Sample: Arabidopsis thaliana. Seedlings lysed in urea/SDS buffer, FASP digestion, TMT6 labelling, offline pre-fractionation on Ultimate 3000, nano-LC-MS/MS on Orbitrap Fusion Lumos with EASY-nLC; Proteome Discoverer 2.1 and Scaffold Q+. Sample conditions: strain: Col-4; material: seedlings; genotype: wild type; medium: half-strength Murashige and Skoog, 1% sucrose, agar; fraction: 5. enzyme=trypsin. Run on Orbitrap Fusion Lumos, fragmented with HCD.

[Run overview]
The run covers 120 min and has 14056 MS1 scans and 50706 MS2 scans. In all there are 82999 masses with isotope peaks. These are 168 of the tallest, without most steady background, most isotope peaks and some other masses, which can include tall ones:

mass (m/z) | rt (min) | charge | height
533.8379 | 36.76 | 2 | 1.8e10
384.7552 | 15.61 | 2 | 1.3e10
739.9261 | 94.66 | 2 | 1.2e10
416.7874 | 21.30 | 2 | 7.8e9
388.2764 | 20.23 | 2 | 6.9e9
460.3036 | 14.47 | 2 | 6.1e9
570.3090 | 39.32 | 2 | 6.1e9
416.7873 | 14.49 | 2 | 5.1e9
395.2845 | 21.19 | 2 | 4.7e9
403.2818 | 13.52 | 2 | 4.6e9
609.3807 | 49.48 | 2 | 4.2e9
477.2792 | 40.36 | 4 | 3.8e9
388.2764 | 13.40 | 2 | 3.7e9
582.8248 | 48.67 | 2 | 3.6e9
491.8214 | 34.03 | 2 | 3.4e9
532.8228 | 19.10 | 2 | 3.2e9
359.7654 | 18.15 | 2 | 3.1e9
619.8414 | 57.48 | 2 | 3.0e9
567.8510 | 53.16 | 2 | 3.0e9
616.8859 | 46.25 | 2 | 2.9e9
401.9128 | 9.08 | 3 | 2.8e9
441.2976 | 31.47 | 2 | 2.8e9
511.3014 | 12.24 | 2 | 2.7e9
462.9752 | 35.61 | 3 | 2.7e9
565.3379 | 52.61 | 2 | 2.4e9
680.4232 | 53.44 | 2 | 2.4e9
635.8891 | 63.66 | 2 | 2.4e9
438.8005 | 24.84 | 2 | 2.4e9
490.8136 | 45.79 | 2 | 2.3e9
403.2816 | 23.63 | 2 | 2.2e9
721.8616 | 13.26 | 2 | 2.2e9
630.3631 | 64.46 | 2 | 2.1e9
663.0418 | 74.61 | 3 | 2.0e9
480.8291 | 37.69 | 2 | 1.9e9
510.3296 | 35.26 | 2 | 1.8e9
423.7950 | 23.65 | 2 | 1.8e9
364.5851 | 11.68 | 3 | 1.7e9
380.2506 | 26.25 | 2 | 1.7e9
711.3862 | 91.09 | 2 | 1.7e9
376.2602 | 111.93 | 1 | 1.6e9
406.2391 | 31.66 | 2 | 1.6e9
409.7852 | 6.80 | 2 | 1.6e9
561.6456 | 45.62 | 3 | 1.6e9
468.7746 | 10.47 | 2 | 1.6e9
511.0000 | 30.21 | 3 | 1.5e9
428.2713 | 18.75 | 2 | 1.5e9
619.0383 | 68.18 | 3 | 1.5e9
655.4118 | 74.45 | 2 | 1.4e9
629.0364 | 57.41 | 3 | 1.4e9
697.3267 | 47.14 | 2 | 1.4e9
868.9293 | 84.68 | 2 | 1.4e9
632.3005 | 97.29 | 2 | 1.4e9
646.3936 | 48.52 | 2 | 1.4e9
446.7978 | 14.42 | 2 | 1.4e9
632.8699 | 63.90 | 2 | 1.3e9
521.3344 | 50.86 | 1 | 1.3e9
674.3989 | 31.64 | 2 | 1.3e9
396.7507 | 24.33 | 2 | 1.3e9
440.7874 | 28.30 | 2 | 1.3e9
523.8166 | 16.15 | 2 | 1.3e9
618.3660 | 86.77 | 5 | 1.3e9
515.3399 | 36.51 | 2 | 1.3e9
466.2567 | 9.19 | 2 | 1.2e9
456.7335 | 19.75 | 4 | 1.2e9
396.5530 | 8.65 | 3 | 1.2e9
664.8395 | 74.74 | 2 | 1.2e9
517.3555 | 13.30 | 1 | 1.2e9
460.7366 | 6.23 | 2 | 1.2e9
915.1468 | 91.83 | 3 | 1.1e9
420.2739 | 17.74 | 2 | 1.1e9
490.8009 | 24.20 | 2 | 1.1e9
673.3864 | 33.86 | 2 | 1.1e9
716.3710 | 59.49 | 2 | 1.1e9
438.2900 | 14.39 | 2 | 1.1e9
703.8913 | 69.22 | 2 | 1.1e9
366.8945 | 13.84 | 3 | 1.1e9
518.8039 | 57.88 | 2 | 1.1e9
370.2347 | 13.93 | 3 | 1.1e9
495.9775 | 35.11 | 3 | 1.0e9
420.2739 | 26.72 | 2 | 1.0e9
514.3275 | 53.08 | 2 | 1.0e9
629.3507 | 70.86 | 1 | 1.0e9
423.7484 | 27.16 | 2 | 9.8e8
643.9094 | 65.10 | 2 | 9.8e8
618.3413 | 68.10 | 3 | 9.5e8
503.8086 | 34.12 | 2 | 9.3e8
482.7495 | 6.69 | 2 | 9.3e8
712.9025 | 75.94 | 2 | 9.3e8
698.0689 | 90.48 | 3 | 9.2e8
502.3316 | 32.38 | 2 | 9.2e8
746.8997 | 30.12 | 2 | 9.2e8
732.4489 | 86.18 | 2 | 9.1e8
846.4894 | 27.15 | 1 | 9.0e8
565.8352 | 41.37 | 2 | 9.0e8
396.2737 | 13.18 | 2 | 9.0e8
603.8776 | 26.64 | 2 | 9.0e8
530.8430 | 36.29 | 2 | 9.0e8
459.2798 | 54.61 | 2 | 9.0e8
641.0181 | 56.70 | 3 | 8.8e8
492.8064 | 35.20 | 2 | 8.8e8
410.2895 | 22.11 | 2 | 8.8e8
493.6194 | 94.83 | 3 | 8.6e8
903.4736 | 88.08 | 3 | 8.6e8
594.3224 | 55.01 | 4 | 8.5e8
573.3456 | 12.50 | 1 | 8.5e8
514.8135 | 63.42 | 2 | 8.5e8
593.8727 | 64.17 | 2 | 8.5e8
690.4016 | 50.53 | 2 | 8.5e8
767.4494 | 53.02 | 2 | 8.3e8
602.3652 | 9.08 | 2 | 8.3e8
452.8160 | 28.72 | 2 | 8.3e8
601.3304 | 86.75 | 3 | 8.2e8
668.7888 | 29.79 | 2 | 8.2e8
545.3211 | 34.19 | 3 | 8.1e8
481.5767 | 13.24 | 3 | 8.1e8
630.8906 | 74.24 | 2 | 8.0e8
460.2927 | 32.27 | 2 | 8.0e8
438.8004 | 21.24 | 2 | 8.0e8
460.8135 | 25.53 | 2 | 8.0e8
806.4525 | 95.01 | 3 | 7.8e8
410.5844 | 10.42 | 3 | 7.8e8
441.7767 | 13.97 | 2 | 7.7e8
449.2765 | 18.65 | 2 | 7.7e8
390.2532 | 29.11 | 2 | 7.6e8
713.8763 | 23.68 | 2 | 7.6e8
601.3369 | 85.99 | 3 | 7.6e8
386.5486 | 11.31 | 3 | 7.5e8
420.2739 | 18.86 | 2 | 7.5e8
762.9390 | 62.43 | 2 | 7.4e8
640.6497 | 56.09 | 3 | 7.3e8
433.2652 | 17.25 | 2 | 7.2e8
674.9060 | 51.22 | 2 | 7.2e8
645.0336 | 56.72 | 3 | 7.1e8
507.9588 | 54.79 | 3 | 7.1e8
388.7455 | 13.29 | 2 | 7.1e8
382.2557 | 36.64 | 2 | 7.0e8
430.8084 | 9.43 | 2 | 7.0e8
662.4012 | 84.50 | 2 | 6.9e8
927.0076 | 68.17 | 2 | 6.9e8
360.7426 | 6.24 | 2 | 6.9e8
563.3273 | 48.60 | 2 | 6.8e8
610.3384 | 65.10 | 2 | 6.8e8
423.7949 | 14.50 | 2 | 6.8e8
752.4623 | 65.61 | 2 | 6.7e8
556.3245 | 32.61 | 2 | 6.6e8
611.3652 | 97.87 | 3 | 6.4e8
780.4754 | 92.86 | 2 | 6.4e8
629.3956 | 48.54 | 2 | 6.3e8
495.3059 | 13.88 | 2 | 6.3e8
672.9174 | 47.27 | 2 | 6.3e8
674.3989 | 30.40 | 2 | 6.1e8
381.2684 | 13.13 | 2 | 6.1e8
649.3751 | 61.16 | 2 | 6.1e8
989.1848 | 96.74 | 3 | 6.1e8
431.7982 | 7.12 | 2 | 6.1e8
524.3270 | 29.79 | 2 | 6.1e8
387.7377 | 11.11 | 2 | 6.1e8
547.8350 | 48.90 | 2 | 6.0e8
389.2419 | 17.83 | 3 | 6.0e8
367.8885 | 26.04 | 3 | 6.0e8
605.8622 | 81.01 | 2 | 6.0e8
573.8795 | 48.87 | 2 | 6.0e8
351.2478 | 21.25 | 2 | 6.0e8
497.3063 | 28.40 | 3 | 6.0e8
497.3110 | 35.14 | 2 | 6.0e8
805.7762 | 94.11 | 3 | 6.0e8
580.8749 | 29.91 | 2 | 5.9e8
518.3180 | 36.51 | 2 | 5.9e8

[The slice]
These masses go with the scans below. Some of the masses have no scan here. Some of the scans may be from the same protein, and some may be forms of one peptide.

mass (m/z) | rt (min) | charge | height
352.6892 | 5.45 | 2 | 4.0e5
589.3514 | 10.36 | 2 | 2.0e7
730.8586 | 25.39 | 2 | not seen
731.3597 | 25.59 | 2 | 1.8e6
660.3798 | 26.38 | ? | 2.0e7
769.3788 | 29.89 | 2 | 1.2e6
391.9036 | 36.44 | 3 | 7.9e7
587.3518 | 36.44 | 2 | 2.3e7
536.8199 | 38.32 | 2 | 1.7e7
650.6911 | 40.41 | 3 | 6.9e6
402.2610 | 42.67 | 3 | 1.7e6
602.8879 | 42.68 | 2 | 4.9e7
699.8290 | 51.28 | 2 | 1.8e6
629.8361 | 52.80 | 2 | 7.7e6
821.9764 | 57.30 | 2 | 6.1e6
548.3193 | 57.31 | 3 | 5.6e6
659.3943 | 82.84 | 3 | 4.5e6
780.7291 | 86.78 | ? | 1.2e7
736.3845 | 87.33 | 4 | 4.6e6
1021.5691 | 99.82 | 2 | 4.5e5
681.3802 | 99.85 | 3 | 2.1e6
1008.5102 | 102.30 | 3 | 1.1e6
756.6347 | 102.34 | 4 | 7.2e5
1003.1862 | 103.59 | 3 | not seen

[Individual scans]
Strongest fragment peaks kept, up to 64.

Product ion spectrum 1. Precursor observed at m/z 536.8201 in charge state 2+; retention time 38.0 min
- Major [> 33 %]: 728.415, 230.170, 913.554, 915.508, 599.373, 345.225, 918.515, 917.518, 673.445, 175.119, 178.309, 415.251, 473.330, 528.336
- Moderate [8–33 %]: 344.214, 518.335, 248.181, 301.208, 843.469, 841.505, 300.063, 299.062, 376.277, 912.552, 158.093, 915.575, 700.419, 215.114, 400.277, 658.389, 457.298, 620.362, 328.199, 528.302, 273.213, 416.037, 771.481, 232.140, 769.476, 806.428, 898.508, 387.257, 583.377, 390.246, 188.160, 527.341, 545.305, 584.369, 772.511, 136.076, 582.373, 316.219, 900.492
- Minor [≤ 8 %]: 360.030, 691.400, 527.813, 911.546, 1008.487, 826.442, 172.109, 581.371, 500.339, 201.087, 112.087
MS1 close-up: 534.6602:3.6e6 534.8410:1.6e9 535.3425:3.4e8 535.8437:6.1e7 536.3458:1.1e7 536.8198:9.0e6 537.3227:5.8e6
Suggested sequence: [TMT6plex]-NAIAELGR, 0.99
Source protein: Uracil phosphoribosyltransferase, chloroplastic (UPP, Q9M336)
Annotated peaks:
m/z 728.415: b(5)
m/z 230.170: whole tag
m/z 599.373: b(4)
m/z 345.225: y(3)
m/z 175.119: y(1)
m/z 415.251: b(2)
m/z 528.336: b(3)
m/z 344.214: b(1)
m/z 841.505: b(6)
m/z 158.093: y(1)-NH3
m/z 700.419: a(5)
m/z 215.114: y(2)-NH3
m/z 658.389: y(6)
m/z 328.199: y(3)-NH3
m/z 528.302: prec-NH3++
m/z 232.140: y(2)
m/z 387.257: a(2)
m/z 545.305: y(5)
m/z 316.219: a(1)
m/z 527.813: prec-H2O++
m/z 500.339: a(3)
m/z 112.087: Imm-R-NH3

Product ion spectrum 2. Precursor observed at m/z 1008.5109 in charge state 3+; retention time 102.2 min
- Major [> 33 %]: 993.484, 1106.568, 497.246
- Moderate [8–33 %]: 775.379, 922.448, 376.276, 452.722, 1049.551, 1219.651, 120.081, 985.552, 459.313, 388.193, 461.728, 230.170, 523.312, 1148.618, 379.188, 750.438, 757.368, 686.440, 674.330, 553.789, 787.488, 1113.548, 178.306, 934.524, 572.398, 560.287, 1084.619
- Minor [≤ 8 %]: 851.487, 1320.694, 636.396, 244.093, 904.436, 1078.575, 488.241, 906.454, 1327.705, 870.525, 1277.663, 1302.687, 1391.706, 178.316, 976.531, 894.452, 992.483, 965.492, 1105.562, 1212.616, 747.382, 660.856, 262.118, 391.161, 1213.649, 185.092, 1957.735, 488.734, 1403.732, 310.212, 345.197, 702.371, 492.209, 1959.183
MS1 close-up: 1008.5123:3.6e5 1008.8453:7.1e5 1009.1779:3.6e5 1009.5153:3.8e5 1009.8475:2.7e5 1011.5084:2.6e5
Suggested sequence: [TMT6plex]-DSQNTFALLTTFNEVDM[Oxidation]TNLM[Oxidation]K[TMT6plex], 0.99
Source protein: Dihydrolipoyllysine-residue succinyltransferase component of 2-oxoglutarate dehydrogenase complex 2, mitochondrial (At4g26910, Q8H107) (or a close relative)
Annotated peaks:
m/z 993.484: b(7)
m/z 1106.568: b(8)
m/z 775.379: b(5)
m/z 922.448: b(6)
m/z 376.276: y(1)
m/z 1049.551: y(7)-CH4SO
m/z 1219.651: b(9)
m/z 120.081: Imm-F
m/z 459.313: y(2)-CH4SO
m/z 230.170: whole tag
m/z 523.312: y(2)
m/z 1148.618: y(8)-CH4SO
m/z 750.438: y(4)
m/z 757.368: b(5)-H2O
m/z 686.440: y(4)-CH4SO
m/z 674.330: b(4)
m/z 787.488: y(5)-CH4SO
m/z 1113.548: y(7)
m/z 934.524: y(6)-CH4SO
m/z 572.398: y(3)-CH4SO
m/z 560.287: b(3)
m/z 851.487: y(5)
m/z 1320.694: b(10)
m/z 636.396: y(3)
m/z 244.093: internal NE
m/z 904.436: b(6)-H2O
m/z 1078.575: a(8)
m/z 1277.663: y(9)-CH4SO
m/z 1302.687: b(10)-H2O
m/z 1391.706: y(10)-CH4SO
m/z 894.452: a(6)
m/z 965.492: a(7)
m/z 1212.616: y(8)
m/z 747.382: a(5)
m/z 262.118: internal FN
m/z 391.161: internal FNE
m/z 1403.732: b(11)-H2O
m/z 345.197: b(1)
m/z 492.209: internal TFNE

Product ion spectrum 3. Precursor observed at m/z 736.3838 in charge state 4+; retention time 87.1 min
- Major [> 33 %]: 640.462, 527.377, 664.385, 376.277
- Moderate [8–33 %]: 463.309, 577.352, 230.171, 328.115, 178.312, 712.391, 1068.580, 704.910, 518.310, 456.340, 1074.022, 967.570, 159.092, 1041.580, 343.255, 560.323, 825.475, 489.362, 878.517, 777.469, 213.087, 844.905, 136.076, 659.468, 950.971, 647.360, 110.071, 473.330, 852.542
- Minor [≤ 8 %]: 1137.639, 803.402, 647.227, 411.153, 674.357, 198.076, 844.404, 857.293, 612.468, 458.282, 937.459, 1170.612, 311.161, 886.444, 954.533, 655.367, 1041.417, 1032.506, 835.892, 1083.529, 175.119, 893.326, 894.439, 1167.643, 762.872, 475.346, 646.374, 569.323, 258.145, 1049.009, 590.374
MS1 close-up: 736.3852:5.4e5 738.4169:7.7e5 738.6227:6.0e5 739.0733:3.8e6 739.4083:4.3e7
Suggested sequence: unassigned

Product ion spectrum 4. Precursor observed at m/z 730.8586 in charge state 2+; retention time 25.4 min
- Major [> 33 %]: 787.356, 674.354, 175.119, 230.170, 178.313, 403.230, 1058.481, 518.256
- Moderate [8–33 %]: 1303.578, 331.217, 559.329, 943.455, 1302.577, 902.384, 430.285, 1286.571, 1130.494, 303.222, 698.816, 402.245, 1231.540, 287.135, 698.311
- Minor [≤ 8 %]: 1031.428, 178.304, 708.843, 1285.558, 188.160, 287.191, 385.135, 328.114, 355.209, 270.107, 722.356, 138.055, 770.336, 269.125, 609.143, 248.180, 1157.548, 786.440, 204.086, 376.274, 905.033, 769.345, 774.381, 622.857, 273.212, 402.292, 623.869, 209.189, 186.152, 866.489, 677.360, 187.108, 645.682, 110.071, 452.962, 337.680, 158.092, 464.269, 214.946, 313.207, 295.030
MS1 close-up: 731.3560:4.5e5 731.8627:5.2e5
Suggested sequence: [TMT6plex]-TVEDGPDDVER, 0.99
Source protein: hypothetical protein (At3g52220, A0A384L4L6)
Annotated peaks:
m/z 787.356: y(7)
m/z 674.354: b(4)
m/z 175.119: y(1)
m/z 230.170: whole tag
m/z 403.230: y(3)
m/z 1058.481: b(8)
m/z 518.256: y(4)
m/z 331.217: b(1)
m/z 559.329: b(3)
m/z 943.455: b(7)
m/z 902.384: y(8)
m/z 430.285: b(2)
m/z 1130.494: y(10)
m/z 303.222: a(1)
m/z 287.135: y(2)-NH3
m/z 1031.428: y(9)
m/z 385.135: internal DGPD
m/z 328.114: internal PDD
m/z 270.107: internal DGP
m/z 770.336: y(7)-NH3
m/z 1157.548: b(9)
m/z 769.345: y(7)-H2O
m/z 402.292: a(2)
m/z 158.092: y(1)-NH3

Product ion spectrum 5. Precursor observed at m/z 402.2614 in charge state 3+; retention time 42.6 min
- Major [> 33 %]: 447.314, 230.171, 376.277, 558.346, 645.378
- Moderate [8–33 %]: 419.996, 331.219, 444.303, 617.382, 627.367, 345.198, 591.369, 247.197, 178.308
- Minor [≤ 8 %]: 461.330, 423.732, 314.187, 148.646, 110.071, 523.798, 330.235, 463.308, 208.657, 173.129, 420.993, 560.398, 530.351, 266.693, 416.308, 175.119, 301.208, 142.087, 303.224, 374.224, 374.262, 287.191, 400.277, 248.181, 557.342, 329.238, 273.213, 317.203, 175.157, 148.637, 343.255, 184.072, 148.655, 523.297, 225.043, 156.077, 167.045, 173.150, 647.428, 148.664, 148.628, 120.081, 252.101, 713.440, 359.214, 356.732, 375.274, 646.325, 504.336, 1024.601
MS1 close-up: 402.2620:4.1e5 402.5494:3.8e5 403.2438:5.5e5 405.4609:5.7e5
Suggested sequence: [TMT6plex]-TINSLAK[TMT6plex], 0.45; else [TMT6plex]-TLNSLAK[TMT6plex], 0.45
I/L variants: identical fragment masses.
Source protein: Dihydrolipoyllysine-residue succinyltransferase component of 2-oxoglutarate dehydrogenase complex 2, mitochondrial (At4g26910, Q8H107) (or a close relative)
Annotated peaks for the first candidate:
m/z 447.314: y(2)
m/z 230.171: whole tag
m/z 376.277: y(1)
m/z 558.346: b(3)
m/z 645.378: b(4)
m/z 331.219: b(1)
m/z 444.303: b(2)
m/z 617.382: a(4)
m/z 627.367: b(4)-H2O
m/z 560.398: y(3)
m/z 530.351: a(3)
m/z 416.308: a(2)
m/z 303.224: a(1)
m/z 647.428: y(4)

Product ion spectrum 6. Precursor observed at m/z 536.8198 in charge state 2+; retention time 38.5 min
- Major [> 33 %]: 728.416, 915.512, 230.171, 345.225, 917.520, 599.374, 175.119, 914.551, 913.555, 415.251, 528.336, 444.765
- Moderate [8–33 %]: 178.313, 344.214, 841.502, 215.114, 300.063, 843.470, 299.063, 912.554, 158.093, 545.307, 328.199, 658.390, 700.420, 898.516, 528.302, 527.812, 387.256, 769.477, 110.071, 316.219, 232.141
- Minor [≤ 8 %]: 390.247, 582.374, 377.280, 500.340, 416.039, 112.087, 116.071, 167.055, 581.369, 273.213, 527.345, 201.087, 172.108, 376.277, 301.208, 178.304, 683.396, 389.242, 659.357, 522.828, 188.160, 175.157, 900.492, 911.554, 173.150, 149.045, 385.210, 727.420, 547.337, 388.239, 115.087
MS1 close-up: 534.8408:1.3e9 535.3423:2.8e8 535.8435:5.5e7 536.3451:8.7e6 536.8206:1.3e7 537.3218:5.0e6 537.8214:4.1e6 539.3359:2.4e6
The same precursor as scan 1. Recurring here: scan 1's b(4), b(5), b(6), y(1), y(2), y(3), y(5) and y(6).
Suggested sequence: [TMT6plex]-NAIAELGR, 0.99
Source protein: Uracil phosphoribosyltransferase, chloroplastic (UPP, Q9M336)
Annotated peaks:
m/z 728.416: b(5)
m/z 230.171: whole tag
m/z 345.225: y(3)
m/z 599.374: b(4)
m/z 175.119: y(1)
m/z 415.251: b(2)
m/z 528.336: b(3)
m/z 344.214: b(1)
m/z 841.502: b(6)
m/z 215.114: y(2)-NH3
m/z 158.093: y(1)-NH3
m/z 545.307: y(5)
m/z 328.199: y(3)-NH3
m/z 658.390: y(6)
m/z 700.420: a(5)
m/z 898.516: b(7)
m/z 528.302: prec-NH3++
m/z 527.812: prec-H2O++
m/z 387.256: a(2)
m/z 316.219: a(1)
m/z 232.141: y(2)
m/z 500.340: a(3)
m/z 112.087: Imm-R-NH3
m/z 201.087: internal AE
m/z 385.210: internal AIAE

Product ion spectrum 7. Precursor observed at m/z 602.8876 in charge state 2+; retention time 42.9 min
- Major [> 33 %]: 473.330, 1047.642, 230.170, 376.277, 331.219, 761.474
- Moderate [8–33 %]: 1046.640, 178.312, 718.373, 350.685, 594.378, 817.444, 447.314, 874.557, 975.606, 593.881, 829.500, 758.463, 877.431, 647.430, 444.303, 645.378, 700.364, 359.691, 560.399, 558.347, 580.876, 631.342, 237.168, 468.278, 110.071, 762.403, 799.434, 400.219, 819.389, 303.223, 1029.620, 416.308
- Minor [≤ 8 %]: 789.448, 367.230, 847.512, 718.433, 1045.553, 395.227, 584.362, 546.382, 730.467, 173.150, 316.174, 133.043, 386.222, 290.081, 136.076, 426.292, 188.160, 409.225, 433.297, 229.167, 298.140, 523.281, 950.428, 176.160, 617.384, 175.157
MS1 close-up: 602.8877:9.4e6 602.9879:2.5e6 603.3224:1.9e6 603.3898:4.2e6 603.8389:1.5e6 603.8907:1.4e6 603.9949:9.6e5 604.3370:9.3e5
Suggested sequence: [TMT6plex]-TINSLAK[TMT6plex], 0.45; else [TMT6plex]-TLNSLAK[TMT6plex], 0.45
I/L variants: identical fragment masses.
Source protein: Dihydrolipoyllysine-residue succinyltransferase component of 2-oxoglutarate dehydrogenase complex 2, mitochondrial (At4g26910, Q8H107) (or a close relative)
Annotated peaks for the first candidate:
m/z 230.170: whole tag
m/z 376.277: y(1)
m/z 331.219: b(1)
m/z 761.474: y(5)
m/z 594.378: prec-NH3++
m/z 447.314: y(2)
m/z 874.557: y(6)
m/z 593.881: prec-H2O++
m/z 829.500: b(6)
m/z 758.463: b(5)
m/z 647.430: y(4)
m/z 444.303: b(2)
m/z 645.378: b(4)
m/z 560.399: y(3)
m/z 558.347: b(3)
m/z 303.223: a(1)
m/z 416.308: a(2)
m/z 730.467: a(5)
m/z 426.292: b(2)-H2O
m/z 617.384: a(4)
Likely co-fragmented peptide: [TMT6plex]-HTYSVIDC[Carbamidomethyl]EPK[TMT6plex] [z=3] - b(2) 468.278, y(2) 473.330, b(3) 631.342, b(4) 718.373, y(4) 762.403, b(5) 817.444, y(5) 877.431, b(7) 1045.553

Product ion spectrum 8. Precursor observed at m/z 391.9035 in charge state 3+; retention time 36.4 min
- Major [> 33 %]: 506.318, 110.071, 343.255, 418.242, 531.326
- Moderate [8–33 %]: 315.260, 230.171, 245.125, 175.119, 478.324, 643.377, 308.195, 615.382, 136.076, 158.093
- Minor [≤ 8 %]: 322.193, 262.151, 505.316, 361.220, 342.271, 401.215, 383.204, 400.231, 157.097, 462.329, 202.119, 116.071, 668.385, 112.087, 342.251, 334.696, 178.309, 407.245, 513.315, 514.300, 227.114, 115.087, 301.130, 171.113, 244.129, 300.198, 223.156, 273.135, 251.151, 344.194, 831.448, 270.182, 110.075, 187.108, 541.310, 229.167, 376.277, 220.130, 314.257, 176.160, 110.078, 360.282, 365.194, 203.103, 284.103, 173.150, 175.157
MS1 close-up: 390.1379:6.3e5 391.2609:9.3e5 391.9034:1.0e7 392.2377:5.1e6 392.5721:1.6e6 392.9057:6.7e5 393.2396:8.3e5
Suggested sequence: [TMT6plex]-IYHLGVSR, 0.99
Source protein: Uracil phosphoribosyltransferase, chloroplastic (UPP, Q9M336)
Annotated peaks:
m/z 506.318: b(2)
m/z 110.071: Imm-H
m/z 343.255: b(1)
m/z 418.242: y(4)
m/z 531.326: y(5)
m/z 315.260: a(1)
m/z 230.171: whole tag
m/z 245.125: y(2)-NH3
m/z 175.119: y(1)
m/z 478.324: a(2)
m/z 643.377: b(3)
m/z 615.382: a(3)
m/z 136.076: Imm-Y
m/z 158.093: y(1)-NH3
m/z 322.193: b(3)++
m/z 262.151: y(2)
m/z 361.220: y(3)
m/z 401.215: y(4)-NH3
m/z 400.231: y(4)-H2O
m/z 157.097: internal GV
m/z 668.385: y(6)
m/z 112.087: Imm-R-NH3
m/z 334.696: y(6)++
m/z 407.245: b(5)++
m/z 513.315: y(5)-H2O
m/z 514.300: y(5)-NH3
m/z 301.130: internal YH
m/z 171.113: internal LG
m/z 244.129: internal GVS
m/z 223.156: internal HL-CO
m/z 273.135: internal YH-CO
m/z 251.151: internal HL
m/z 344.194: y(3)-NH3
m/z 831.448: y(7)
m/z 270.182: internal LGV
m/z 187.108: internal VS

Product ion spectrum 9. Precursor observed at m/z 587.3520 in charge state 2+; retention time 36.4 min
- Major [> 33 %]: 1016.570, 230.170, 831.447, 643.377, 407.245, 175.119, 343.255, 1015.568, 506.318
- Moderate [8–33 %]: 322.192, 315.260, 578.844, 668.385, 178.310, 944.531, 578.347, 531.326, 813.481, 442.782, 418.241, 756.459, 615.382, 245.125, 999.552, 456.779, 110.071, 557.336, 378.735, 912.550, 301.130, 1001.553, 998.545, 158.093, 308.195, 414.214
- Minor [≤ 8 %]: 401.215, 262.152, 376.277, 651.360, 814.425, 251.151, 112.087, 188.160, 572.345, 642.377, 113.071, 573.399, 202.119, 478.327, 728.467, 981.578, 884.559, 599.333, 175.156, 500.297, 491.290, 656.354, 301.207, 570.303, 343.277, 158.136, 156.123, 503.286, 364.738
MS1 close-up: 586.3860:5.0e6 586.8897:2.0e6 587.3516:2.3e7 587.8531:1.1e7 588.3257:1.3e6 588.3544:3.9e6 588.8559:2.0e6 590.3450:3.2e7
Same neutral mass as scan 8, at another charge and at about the same time. The peaks in common include scan 8's b(3), b(5)++, y(1), y(2), y(4), y(5), y(6) and y(7).
Suggested sequence: [TMT6plex]-IYHLGVSR, 0.99
Source protein: Uracil phosphoribosyltransferase, chloroplastic (UPP, Q9M336)
Annotated peaks:
m/z 230.170: whole tag
m/z 831.447: y(7)
m/z 643.377: b(3)
m/z 407.245: b(5)++
m/z 175.119: y(1)
m/z 343.255: b(1)
m/z 506.318: b(2)
m/z 315.260: a(1)
m/z 578.844: prec-NH3++
m/z 668.385: y(6)
m/z 578.347: prec-H2O++
m/z 531.326: y(5)
m/z 813.481: b(5)
m/z 418.241: y(4)
m/z 756.459: b(4)
m/z 615.382: a(3)
m/z 245.125: y(2)-NH3
m/z 456.779: b(6)++
m/z 110.071: Imm-H
m/z 378.735: b(4)++
m/z 912.550: b(6)
m/z 301.130: internal YH
m/z 158.093: y(1)-NH3
m/z 414.214: internal YHL
m/z 401.215: y(4)-NH3
m/z 262.152: y(2)
m/z 651.360: y(6)-NH3
m/z 814.425: y(7)-NH3
m/z 251.151: internal HL
m/z 112.087: Imm-R-NH3
m/z 478.327: a(2)
m/z 728.467: a(4)
m/z 981.578: b(7)-H2O
m/z 884.559: a(6)
m/z 500.297: b(7)++
m/z 491.290: b(7)-H2O++

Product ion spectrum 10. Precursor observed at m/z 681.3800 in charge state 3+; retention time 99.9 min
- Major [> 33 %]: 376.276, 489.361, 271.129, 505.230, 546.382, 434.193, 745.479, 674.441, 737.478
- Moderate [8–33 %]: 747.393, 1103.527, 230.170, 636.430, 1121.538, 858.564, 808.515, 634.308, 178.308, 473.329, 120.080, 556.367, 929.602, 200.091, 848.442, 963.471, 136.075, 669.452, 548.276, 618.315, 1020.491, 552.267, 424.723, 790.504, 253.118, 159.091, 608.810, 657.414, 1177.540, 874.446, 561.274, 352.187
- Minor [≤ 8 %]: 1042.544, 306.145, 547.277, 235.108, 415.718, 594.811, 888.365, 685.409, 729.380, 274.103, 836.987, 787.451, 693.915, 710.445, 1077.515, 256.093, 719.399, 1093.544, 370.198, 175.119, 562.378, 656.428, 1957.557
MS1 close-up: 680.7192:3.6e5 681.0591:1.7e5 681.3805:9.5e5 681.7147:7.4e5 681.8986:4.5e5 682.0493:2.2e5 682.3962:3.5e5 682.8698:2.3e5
Suggested sequence: [TMT6plex]-MGESITDGTLATFLK[TMT6plex], 0.99
Source protein: Dihydrolipoyllysine-residue succinyltransferase component of 2-oxoglutarate dehydrogenase complex 2, mitochondrial (At4g26910, Q8H107)
Annotated peaks:
m/z 376.276: y(1)
m/z 489.361: y(2)
m/z 737.478: y(4)
m/z 747.393: b(5)
m/z 1103.527: b(9)-H2O
m/z 230.170: whole tag
m/z 636.430: y(3)
m/z 1121.538: b(9)
m/z 808.515: y(5)
m/z 634.308: b(4)
m/z 120.080: Imm-F
m/z 848.442: b(6)
m/z 963.471: b(7)
m/z 1020.491: b(8)
m/z 790.504: y(5)-H2O
m/z 547.277: b(3)
m/z 729.380: b(5)-H2O
m/z 274.103: internal GES
m/z 256.093: internal GES-H2O
m/z 719.399: a(5)
m/z 1093.544: a(9)

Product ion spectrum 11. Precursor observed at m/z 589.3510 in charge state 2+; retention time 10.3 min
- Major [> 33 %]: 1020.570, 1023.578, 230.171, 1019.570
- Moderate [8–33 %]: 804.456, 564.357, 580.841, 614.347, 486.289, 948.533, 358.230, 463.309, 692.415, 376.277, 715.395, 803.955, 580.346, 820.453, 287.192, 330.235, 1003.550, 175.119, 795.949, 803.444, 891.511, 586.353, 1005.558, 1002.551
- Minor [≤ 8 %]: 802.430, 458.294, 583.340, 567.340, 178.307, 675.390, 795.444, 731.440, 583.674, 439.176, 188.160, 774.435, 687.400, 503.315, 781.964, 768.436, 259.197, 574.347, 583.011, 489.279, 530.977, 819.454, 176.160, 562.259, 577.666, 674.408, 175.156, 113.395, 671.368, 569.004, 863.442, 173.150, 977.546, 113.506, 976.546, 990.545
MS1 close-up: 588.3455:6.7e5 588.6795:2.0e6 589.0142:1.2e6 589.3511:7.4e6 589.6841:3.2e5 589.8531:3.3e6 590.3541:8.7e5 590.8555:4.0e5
Suggested sequence: [TMT6plex]-GAQQTSK[TMT6plex], 0.99
Source protein: RNA-binding protein BRN1 (BRN1, Q8LFS6)
Annotated peaks:
m/z 230.171: whole tag
m/z 564.357: y(3)
m/z 580.841: prec-NH3++
m/z 614.347: b(4)
m/z 486.289: b(3)
m/z 358.230: b(2)
m/z 463.309: y(2)
m/z 692.415: y(4)
m/z 376.277: y(1)
m/z 715.395: b(5)
m/z 580.346: prec-H2O++
m/z 287.192: b(1)
m/z 330.235: a(2)
m/z 803.444: y(5)-NH3
m/z 891.511: y(6)
m/z 586.353: a(4)
m/z 802.430: b(6)
m/z 458.294: a(3)
m/z 675.390: y(4)-NH3
m/z 774.435: a(6)
m/z 687.400: a(5)
m/z 259.197: a(1)
m/z 674.408: y(4)-H2O

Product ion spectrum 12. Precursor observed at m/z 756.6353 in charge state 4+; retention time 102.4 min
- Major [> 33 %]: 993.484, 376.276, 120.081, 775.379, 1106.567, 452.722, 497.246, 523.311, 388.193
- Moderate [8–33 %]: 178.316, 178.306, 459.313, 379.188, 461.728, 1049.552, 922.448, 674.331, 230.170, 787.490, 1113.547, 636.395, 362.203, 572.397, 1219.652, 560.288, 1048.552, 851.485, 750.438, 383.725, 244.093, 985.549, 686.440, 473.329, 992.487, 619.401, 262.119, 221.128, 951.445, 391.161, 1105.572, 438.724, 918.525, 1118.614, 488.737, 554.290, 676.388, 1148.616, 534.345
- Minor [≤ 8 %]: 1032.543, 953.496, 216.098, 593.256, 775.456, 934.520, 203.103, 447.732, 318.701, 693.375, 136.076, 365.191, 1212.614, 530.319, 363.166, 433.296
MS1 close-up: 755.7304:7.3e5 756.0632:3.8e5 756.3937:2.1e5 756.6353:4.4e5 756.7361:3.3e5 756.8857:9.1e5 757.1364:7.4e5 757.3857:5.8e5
Same neutral mass as scan 2, at another charge and at about the same time. Shared peaks include scan 2's b(9), y(1), y(2), y(3), y(4), y(5), y(7) and y(8).
Suggested sequence: [TMT6plex]-DSQNTFALLTTFNEVDM[Oxidation]TNLM[Oxidation]K[TMT6plex], 0.99
Source protein: Dihydrolipoyllysine-residue succinyltransferase component of 2-oxoglutarate dehydrogenase complex 2, mitochondrial (At4g26910, Q8H107) (or a close relative)
Annotated peaks:
m/z 993.484: b(7)
m/z 376.276: y(1)
m/z 120.081: Imm-F
m/z 775.379: b(5)
m/z 1106.567: b(8)
m/z 523.311: y(2)
m/z 459.313: y(2)-CH4SO
m/z 1049.552: y(7)-CH4SO
m/z 922.448: b(6)
m/z 674.331: b(4)
m/z 230.170: whole tag
m/z 787.490: y(5)-CH4SO
m/z 1113.547: y(7)
m/z 636.395: y(3)
m/z 572.397: y(3)-CH4SO
m/z 1219.652: b(9)
m/z 560.288: b(3)
m/z 851.485: y(5)
m/z 750.438: y(4)
m/z 244.093: internal NE
m/z 686.440: y(4)-CH4SO
m/z 262.119: internal FN
m/z 391.161: internal FNE
m/z 1148.616: y(8)-CH4SO
m/z 216.098: internal SQ
m/z 934.520: y(6)-CH4SO
m/z 203.103: internal TT
m/z 318.701: y(3)++
m/z 1212.614: y(8)
m/z 363.166: internal NTF

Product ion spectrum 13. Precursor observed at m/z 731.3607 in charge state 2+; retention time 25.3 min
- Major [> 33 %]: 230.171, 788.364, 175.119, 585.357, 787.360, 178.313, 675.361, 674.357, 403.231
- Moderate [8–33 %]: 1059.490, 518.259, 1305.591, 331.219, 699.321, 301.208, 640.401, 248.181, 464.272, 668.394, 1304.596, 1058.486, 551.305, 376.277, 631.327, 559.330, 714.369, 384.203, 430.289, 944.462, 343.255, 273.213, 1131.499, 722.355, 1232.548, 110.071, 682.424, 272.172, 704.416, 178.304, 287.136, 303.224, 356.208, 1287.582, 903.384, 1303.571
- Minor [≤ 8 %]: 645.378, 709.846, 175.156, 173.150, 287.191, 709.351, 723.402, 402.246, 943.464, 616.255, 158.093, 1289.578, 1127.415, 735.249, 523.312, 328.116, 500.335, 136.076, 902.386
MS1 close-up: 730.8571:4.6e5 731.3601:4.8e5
Suggested sequence: [TMT6plex]-TVEDGPDDVER at M+1, 0.99
Source protein: hypothetical protein (At3g52220, A0A384L4L6)
Annotated peaks:
m/z 230.171: whole tag
m/z 788.364: y(7) iso1
m/z 175.119: y(1)
m/z 787.360: y(7)
m/z 675.361: b(4) iso1
m/z 674.357: b(4)
m/z 403.231: y(3)
m/z 1059.490: b(8) iso1
m/z 518.259: y(4)
m/z 331.219: b(1)
m/z 1058.486: b(8)
m/z 559.330: b(3)
m/z 430.289: b(2)
m/z 944.462: b(7) iso1
m/z 287.136: y(2)-NH3
m/z 303.224: a(1)
m/z 903.384: y(8) iso1
m/z 943.464: b(7)
m/z 616.255: y(5)-NH3
m/z 158.093: y(1)-NH3
m/z 328.116: internal PDD
m/z 902.386: y(8)

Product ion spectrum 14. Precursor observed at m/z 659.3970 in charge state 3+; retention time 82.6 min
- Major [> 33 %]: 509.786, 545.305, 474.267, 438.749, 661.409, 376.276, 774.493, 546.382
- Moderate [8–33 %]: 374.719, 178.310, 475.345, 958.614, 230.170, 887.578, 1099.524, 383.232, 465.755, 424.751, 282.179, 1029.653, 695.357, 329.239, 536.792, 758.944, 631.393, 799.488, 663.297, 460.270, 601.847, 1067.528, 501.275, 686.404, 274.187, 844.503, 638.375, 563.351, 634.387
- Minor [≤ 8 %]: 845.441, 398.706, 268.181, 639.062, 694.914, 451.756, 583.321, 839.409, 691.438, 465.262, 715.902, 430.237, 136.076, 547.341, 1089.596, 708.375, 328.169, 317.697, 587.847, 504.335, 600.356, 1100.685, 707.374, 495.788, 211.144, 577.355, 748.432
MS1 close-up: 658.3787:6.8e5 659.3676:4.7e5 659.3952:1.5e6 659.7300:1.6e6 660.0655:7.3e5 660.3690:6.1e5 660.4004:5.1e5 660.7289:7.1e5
Suggested sequence: [TMT6plex]-VPHANQAAALIDAVK[TMT6plex], 0.99
Source protein: hypothetical protein (AT9943_LOCUS10370, A0A7G2EKQ1)
Annotated peaks:
m/z 509.786: b(8)++
m/z 545.305: b(9)++
m/z 474.267: b(7)++
m/z 438.749: b(6)++
m/z 661.409: y(4)
m/z 376.276: y(1)
m/z 774.493: y(5)
m/z 546.382: y(3)
m/z 374.719: b(5)++
m/z 475.345: y(2)
m/z 958.614: y(7)
m/z 230.170: whole tag
m/z 887.578: y(6)
m/z 465.755: b(7)-NH3++
m/z 282.179: b(3)++
m/z 1029.653: y(8)
m/z 329.239: b(1)
m/z 536.792: b(9)-NH3++
m/z 601.847: b(10)++
m/z 501.275: b(8)-NH3++
m/z 563.351: b(3)
m/z 634.387: b(4)
m/z 465.262: b(7)-H2O++
m/z 715.902: b(12)++
m/z 430.237: b(6)-NH3++
m/z 1089.596: b(9)
m/z 317.697: b(4)++
m/z 1100.685: y(9)
m/z 748.432: b(5)

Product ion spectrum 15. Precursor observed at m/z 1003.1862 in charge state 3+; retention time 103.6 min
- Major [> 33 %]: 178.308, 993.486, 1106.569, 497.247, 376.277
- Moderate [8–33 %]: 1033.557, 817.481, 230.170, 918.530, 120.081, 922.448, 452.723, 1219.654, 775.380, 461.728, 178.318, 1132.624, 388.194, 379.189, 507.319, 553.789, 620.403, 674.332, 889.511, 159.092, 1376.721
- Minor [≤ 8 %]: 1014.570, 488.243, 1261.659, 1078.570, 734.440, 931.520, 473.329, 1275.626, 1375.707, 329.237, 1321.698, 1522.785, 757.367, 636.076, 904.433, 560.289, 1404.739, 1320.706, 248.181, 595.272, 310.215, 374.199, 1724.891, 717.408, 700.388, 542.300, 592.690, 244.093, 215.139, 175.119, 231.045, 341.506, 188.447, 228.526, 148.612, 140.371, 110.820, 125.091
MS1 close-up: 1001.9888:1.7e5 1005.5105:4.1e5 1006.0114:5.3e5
Compared with scan 2, the neutral mass is about 15.97 Da lighter. Recurring here: that scan's b(4), b(5), b(6), b(7), b(8), b(9), b(10) and y(1).
Suggested sequence: [TMT6plex]-DSQNTFALLTTFNEVDM[Oxidation]TNLMK[TMT6plex], 0.90
Source protein: Dihydrolipoyllysine-residue succinyltransferase component of 2-oxoglutarate dehydrogenase complex 2, mitochondrial (At4g26910, Q8H107) (or a close relative)
Annotated peaks:
m/z 993.486: b(7)
m/z 1106.569: b(8)
m/z 376.277: y(1)
m/z 1033.557: y(7)-CH4SO
m/z 817.481: y(5)-H2O
m/z 230.170: whole tag
m/z 918.530: y(6)-CH4SO
m/z 120.081: Imm-F
m/z 922.448: b(6)
m/z 1219.654: b(9)
m/z 775.380: b(5)
m/z 1132.624: y(8)-CH4SO
m/z 507.319: y(2)
m/z 620.403: y(3)
m/z 674.332: b(4)
m/z 1376.721: y(10)-CH4SO iso1
m/z 1078.570: a(8)
m/z 734.440: y(4)
m/z 1375.707: y(10)-CH4SO
m/z 1321.698: b(10) iso1
m/z 1522.785: y(11)-CH4SO
m/z 757.367: b(5)-H2O
m/z 904.433: b(6)-H2O
m/z 560.289: b(3)
m/z 1320.706: b(10)

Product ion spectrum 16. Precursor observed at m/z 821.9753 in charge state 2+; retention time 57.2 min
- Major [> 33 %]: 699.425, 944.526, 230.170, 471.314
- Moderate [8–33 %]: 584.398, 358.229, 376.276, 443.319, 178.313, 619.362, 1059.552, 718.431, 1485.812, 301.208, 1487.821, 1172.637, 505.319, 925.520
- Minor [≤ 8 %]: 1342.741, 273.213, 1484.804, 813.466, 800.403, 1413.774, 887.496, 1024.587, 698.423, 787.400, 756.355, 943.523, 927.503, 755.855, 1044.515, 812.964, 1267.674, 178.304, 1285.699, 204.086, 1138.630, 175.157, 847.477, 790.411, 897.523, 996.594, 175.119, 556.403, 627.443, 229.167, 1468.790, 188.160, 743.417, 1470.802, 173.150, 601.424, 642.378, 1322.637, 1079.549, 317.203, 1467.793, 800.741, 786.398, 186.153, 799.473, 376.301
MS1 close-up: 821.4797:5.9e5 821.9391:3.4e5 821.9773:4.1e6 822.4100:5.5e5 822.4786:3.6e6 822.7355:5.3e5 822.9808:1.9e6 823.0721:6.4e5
Suggested sequence: [TMT6plex]-AGIIDPEVNEK[TMT6plex], 0.99
Source protein: Uracil phosphoribosyltransferase, chloroplastic (UPP, Q9M336)
Annotated peaks:
m/z 699.425: b(5)
m/z 944.526: y(6)
m/z 230.170: whole tag
m/z 471.314: b(3)
m/z 584.398: b(4)
m/z 358.229: b(2)
m/z 376.276: y(1)
m/z 443.319: a(3)
m/z 619.362: y(3)
m/z 1059.552: y(7)
m/z 718.431: y(4)
m/z 301.208: b(1)
m/z 1172.637: y(8)
m/z 505.319: y(2)
m/z 925.520: b(7)
m/z 1342.741: y(10)
m/z 273.213: a(1)
m/z 813.466: prec-NH3++
m/z 1024.587: b(8)
m/z 927.503: y(6)-NH3
m/z 812.964: prec-H2O++
m/z 1267.674: b(10)
m/z 1138.630: b(9)
m/z 847.477: y(5)
m/z 897.523: a(7)
m/z 996.594: a(8)
m/z 556.403: a(4)

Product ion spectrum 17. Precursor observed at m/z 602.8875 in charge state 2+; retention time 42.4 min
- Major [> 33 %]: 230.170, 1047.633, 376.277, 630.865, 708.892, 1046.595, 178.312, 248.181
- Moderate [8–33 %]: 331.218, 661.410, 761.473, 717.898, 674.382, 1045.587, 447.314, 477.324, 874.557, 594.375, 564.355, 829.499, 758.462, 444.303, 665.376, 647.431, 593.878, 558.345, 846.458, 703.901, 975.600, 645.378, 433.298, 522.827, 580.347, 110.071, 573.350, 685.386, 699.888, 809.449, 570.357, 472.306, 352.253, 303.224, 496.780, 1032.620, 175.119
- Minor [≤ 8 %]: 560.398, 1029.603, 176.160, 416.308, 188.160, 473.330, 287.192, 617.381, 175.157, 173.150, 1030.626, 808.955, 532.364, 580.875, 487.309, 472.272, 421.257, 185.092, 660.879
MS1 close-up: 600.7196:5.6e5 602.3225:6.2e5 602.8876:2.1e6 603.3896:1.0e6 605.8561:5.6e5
Suggested sequence: [TMT6plex]-TINSLAK[TMT6plex], 0.45; else [TMT6plex]-TLNSLAK[TMT6plex], 0.45
I/L variants: identical fragment masses.
Source protein: Dihydrolipoyllysine-residue succinyltransferase component of 2-oxoglutarate dehydrogenase complex 2, mitochondrial (At4g26910, Q8H107) (or a close relative)
Annotated peaks for the first candidate:
m/z 230.170: whole tag
m/z 376.277: y(1)
m/z 331.218: b(1)
m/z 761.473: y(5)
m/z 447.314: y(2)
m/z 874.557: y(6)
m/z 594.375: prec-NH3++
m/z 829.499: b(6)
m/z 758.462: b(5)
m/z 444.303: b(2)
m/z 647.431: y(4)
m/z 593.878: prec-H2O++
m/z 558.345: b(3)
m/z 645.378: b(4)
m/z 303.224: a(1)
m/z 560.398: y(3)
m/z 416.308: a(2)
m/z 617.381: a(4)

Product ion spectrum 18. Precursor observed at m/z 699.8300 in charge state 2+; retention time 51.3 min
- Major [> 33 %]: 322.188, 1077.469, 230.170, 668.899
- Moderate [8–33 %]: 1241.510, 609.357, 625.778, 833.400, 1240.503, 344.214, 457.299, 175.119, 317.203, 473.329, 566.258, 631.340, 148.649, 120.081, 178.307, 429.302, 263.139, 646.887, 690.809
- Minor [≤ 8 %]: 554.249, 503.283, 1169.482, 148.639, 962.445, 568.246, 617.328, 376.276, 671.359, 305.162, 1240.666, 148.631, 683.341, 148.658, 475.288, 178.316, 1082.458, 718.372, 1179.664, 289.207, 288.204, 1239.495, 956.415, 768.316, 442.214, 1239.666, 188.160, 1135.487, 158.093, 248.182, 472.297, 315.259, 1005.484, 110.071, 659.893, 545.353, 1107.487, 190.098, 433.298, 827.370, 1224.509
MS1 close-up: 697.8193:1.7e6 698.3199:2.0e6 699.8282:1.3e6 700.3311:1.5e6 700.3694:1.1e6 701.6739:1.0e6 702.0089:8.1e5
Suggested sequence: [TMT6plex]-SWQSDEDFR, 0.99
Source protein: Malectin-like domain-containing protein (AN1_LOCUS2660, A0A654ED12)
Annotated peaks:
m/z 322.188: y(2)
m/z 1077.469: b(7)
m/z 230.170: whole tag
m/z 833.400: b(5)
m/z 175.119: y(1)
m/z 317.203: b(1)
m/z 566.258: y(4)
m/z 631.340: b(3)
m/z 120.081: Imm-F
m/z 503.283: b(2)
m/z 962.445: b(6)
m/z 305.162: y(2)-NH3
m/z 475.288: a(2)
m/z 1082.458: y(8)
m/z 718.372: b(4)
m/z 289.207: a(1)
m/z 768.316: y(6)
m/z 158.093: y(1)-NH3

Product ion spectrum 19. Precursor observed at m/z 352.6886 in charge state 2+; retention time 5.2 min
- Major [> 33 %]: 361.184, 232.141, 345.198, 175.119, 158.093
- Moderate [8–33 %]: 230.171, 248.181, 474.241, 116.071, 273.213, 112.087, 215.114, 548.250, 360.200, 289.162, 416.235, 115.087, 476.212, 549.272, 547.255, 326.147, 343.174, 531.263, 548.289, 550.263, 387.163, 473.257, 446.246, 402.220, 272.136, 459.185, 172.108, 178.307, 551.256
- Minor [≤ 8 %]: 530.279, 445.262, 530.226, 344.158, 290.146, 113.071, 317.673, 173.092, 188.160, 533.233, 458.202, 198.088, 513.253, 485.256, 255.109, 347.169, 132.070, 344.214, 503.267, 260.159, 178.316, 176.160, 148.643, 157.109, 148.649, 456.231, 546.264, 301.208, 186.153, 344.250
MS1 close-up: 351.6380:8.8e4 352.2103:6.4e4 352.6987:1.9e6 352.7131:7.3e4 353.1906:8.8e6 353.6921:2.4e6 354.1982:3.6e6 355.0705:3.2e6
Suggested sequence: no peptide assigned

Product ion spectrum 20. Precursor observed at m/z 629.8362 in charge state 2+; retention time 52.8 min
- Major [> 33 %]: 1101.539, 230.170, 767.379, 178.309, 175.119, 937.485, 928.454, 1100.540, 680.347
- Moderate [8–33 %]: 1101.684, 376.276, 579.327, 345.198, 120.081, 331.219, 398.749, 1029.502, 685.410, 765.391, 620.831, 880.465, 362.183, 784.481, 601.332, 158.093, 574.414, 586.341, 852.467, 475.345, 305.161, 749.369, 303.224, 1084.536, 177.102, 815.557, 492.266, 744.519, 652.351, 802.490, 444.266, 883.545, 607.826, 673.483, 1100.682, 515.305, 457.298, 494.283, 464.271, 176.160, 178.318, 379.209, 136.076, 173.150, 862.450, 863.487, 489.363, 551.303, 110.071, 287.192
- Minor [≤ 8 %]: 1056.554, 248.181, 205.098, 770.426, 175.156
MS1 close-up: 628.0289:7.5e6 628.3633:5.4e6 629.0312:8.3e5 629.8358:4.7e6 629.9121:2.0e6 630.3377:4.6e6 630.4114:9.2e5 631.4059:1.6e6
Suggested sequence: [TMT6plex]-TYGESIGFR, 0.99
Source protein: Lipoyl synthase, chloroplastic (LIP1P, Q8LEE8)
Annotated peaks:
m/z 230.170: whole tag
m/z 767.379: b(5)
m/z 175.119: y(1)
m/z 937.485: b(7)
m/z 928.454: y(8)
m/z 680.347: b(4)
m/z 579.327: y(5)
m/z 120.081: Imm-F
m/z 331.219: b(1)
m/z 765.391: y(7)
m/z 620.831: prec-H2O++
m/z 880.465: b(6)
m/z 362.183: y(3)-NH3
m/z 158.093: y(1)-NH3
m/z 852.467: a(6)
m/z 305.161: y(2)-NH3
m/z 749.369: b(5)-H2O
m/z 303.224: a(1)
m/z 652.351: a(4)
m/z 494.283: b(2)
m/z 379.209: y(3)
m/z 136.076: Imm-Y
m/z 862.450: b(6)-H2O
m/z 551.303: b(3)
Likely co-fragmented peptide: [TMT6plex]-DVAAVVVK[TMT6plex] [z=2] - y(1) 376.276, b(2) 444.266, y(2) 475.345, b(3) 515.305, y(3) 574.414, b(4) 586.341, y(4) 673.483, b(5) 685.410, y(5) 744.519, b(6) 784.481, y(6) 815.557, b(7) 883.545

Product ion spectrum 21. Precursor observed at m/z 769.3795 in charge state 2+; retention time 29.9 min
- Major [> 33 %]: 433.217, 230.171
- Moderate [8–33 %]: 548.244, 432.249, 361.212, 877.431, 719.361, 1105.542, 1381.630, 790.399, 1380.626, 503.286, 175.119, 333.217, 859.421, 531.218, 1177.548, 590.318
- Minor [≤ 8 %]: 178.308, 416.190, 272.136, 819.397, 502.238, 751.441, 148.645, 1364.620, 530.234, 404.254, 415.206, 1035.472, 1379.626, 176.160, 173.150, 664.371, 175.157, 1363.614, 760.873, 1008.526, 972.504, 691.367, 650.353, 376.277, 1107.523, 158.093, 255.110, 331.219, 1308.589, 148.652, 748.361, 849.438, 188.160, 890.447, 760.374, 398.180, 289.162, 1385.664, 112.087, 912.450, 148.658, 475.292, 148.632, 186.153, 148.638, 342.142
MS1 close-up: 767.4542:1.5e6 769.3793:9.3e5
Suggested sequence: [TMT6plex]-MAASEASIN[Deamidated]GSNR, 0.99
Source protein: Uracil phosphoribosyltransferase, chloroplastic (UPP, Q9M336)
Annotated peaks:
m/z 433.217: y(4)
m/z 230.171: whole tag
m/z 548.244: y(5)
m/z 432.249: b(2)
m/z 361.212: b(1)
m/z 877.431: b(7)
m/z 719.361: b(5)
m/z 1105.542: b(9)
m/z 790.399: b(6)
m/z 503.286: b(3)
m/z 175.119: y(1)
m/z 333.217: a(1)
m/z 859.421: b(7)-H2O
m/z 531.218: y(5)-NH3
m/z 1177.548: y(12)
m/z 590.318: b(4)
m/z 416.190: y(4)-NH3
m/z 272.136: y(2)-NH3
m/z 819.397: y(8)
m/z 530.234: y(5)-H2O
m/z 404.254: a(2)
m/z 415.206: y(4)-H2O
m/z 1035.472: y(10)
m/z 760.873: prec-NH3++
m/z 972.504: b(8)-H2O
m/z 691.367: a(5)
m/z 158.093: y(1)-NH3
m/z 748.361: y(7)
m/z 849.438: a(7)
m/z 760.374: prec-H2O++
m/z 289.162: y(2)
m/z 112.087: Imm-R-NH3
m/z 475.292: a(3)

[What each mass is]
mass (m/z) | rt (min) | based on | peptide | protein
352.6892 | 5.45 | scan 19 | unknown | -
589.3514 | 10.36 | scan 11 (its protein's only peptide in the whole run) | [TMT6plex]-GAQQTSK[TMT6plex] | BRN1 (rests on one peptide)
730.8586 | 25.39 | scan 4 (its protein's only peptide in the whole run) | [TMT6plex]-TVEDGPDDVER | hypothetical protein (A0A384L4L6) (rests on one peptide)
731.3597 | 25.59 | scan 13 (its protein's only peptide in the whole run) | [TMT6plex]-TVEDGPDDVER at M+1 | hypothetical protein (A0A384L4L6) (rests on one peptide)
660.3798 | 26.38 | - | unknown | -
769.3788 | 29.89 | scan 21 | [TMT6plex]-MAASEASIN[Deamidated]GSNR | UPP
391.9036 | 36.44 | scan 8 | [TMT6plex]-IYHLGVSR | UPP
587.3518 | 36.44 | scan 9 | [TMT6plex]-IYHLGVSR | UPP
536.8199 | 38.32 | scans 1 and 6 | [TMT6plex]-NAIAELGR | UPP
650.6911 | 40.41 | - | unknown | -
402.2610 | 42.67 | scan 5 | [TMT6plex]-TINSLAK[TMT6plex] (I or L uncertain) | At4g26910 (or a close relative)
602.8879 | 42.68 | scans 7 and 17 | [TMT6plex]-TINSLAK[TMT6plex] (I or L uncertain) | At4g26910 (or a close relative)
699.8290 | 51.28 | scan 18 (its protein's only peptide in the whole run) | [TMT6plex]-SWQSDEDFR | Malectin-like domain-containing protein (A0A654ED12) (rests on one peptide)
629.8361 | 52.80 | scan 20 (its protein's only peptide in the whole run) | [TMT6plex]-TYGESIGFR | LIP1P (rests on one peptide)
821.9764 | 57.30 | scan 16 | [TMT6plex]-AGIIDPEVNEK[TMT6plex] | UPP
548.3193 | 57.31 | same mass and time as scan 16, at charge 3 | [TMT6plex]-AGIIDPEVNEK[TMT6plex] | UPP
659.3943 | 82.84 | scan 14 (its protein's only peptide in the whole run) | [TMT6plex]-VPHANQAAALIDAVK[TMT6plex] | hypothetical protein (A0A7G2EKQ1) (rests on one peptide)
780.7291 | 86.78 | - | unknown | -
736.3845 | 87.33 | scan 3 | unknown | -
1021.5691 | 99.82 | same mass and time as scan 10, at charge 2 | [TMT6plex]-MGESITDGTLATFLK[TMT6plex] | At4g26910
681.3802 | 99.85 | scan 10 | [TMT6plex]-MGESITDGTLATFLK[TMT6plex] | At4g26910
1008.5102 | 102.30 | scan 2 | [TMT6plex]-DSQNTFALLTTFNEVDM[Oxidation]TNLM[Oxidation]K[TMT6plex] | At4g26910 (or a close relative)
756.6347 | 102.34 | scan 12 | [TMT6plex]-DSQNTFALLTTFNEVDM[Oxidation]TNLM[Oxidation]K[TMT6plex] | At4g26910 (or a close relative)
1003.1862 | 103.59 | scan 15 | [TMT6plex]-DSQNTFALLTTFNEVDM[Oxidation]TNLMK[TMT6plex] | At4g26910 (or a close relative)

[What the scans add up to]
- Scans 1, 6, 8, 9, 16 and 21: 4 peptides of Uracil phosphoribosyltransferase, chloroplastic (UPP, Q9M336). These scans cover residues 66-78, 108-115, 176-183 and 263-273 of its 296 residues.
- Scans 2, 5, 7, 10, 12, 15 and 17: 3 peptides of Dihydrolipoyllysine-residue succinyltransferase component of 2-oxoglutarate dehydrogenase complex 2, mitochondrial (At4g26910, Q8H107). These scans cover residues 100-114, 253-274 and 357-363 of its 464 residues. 2 of the peptides could also come from a close relative.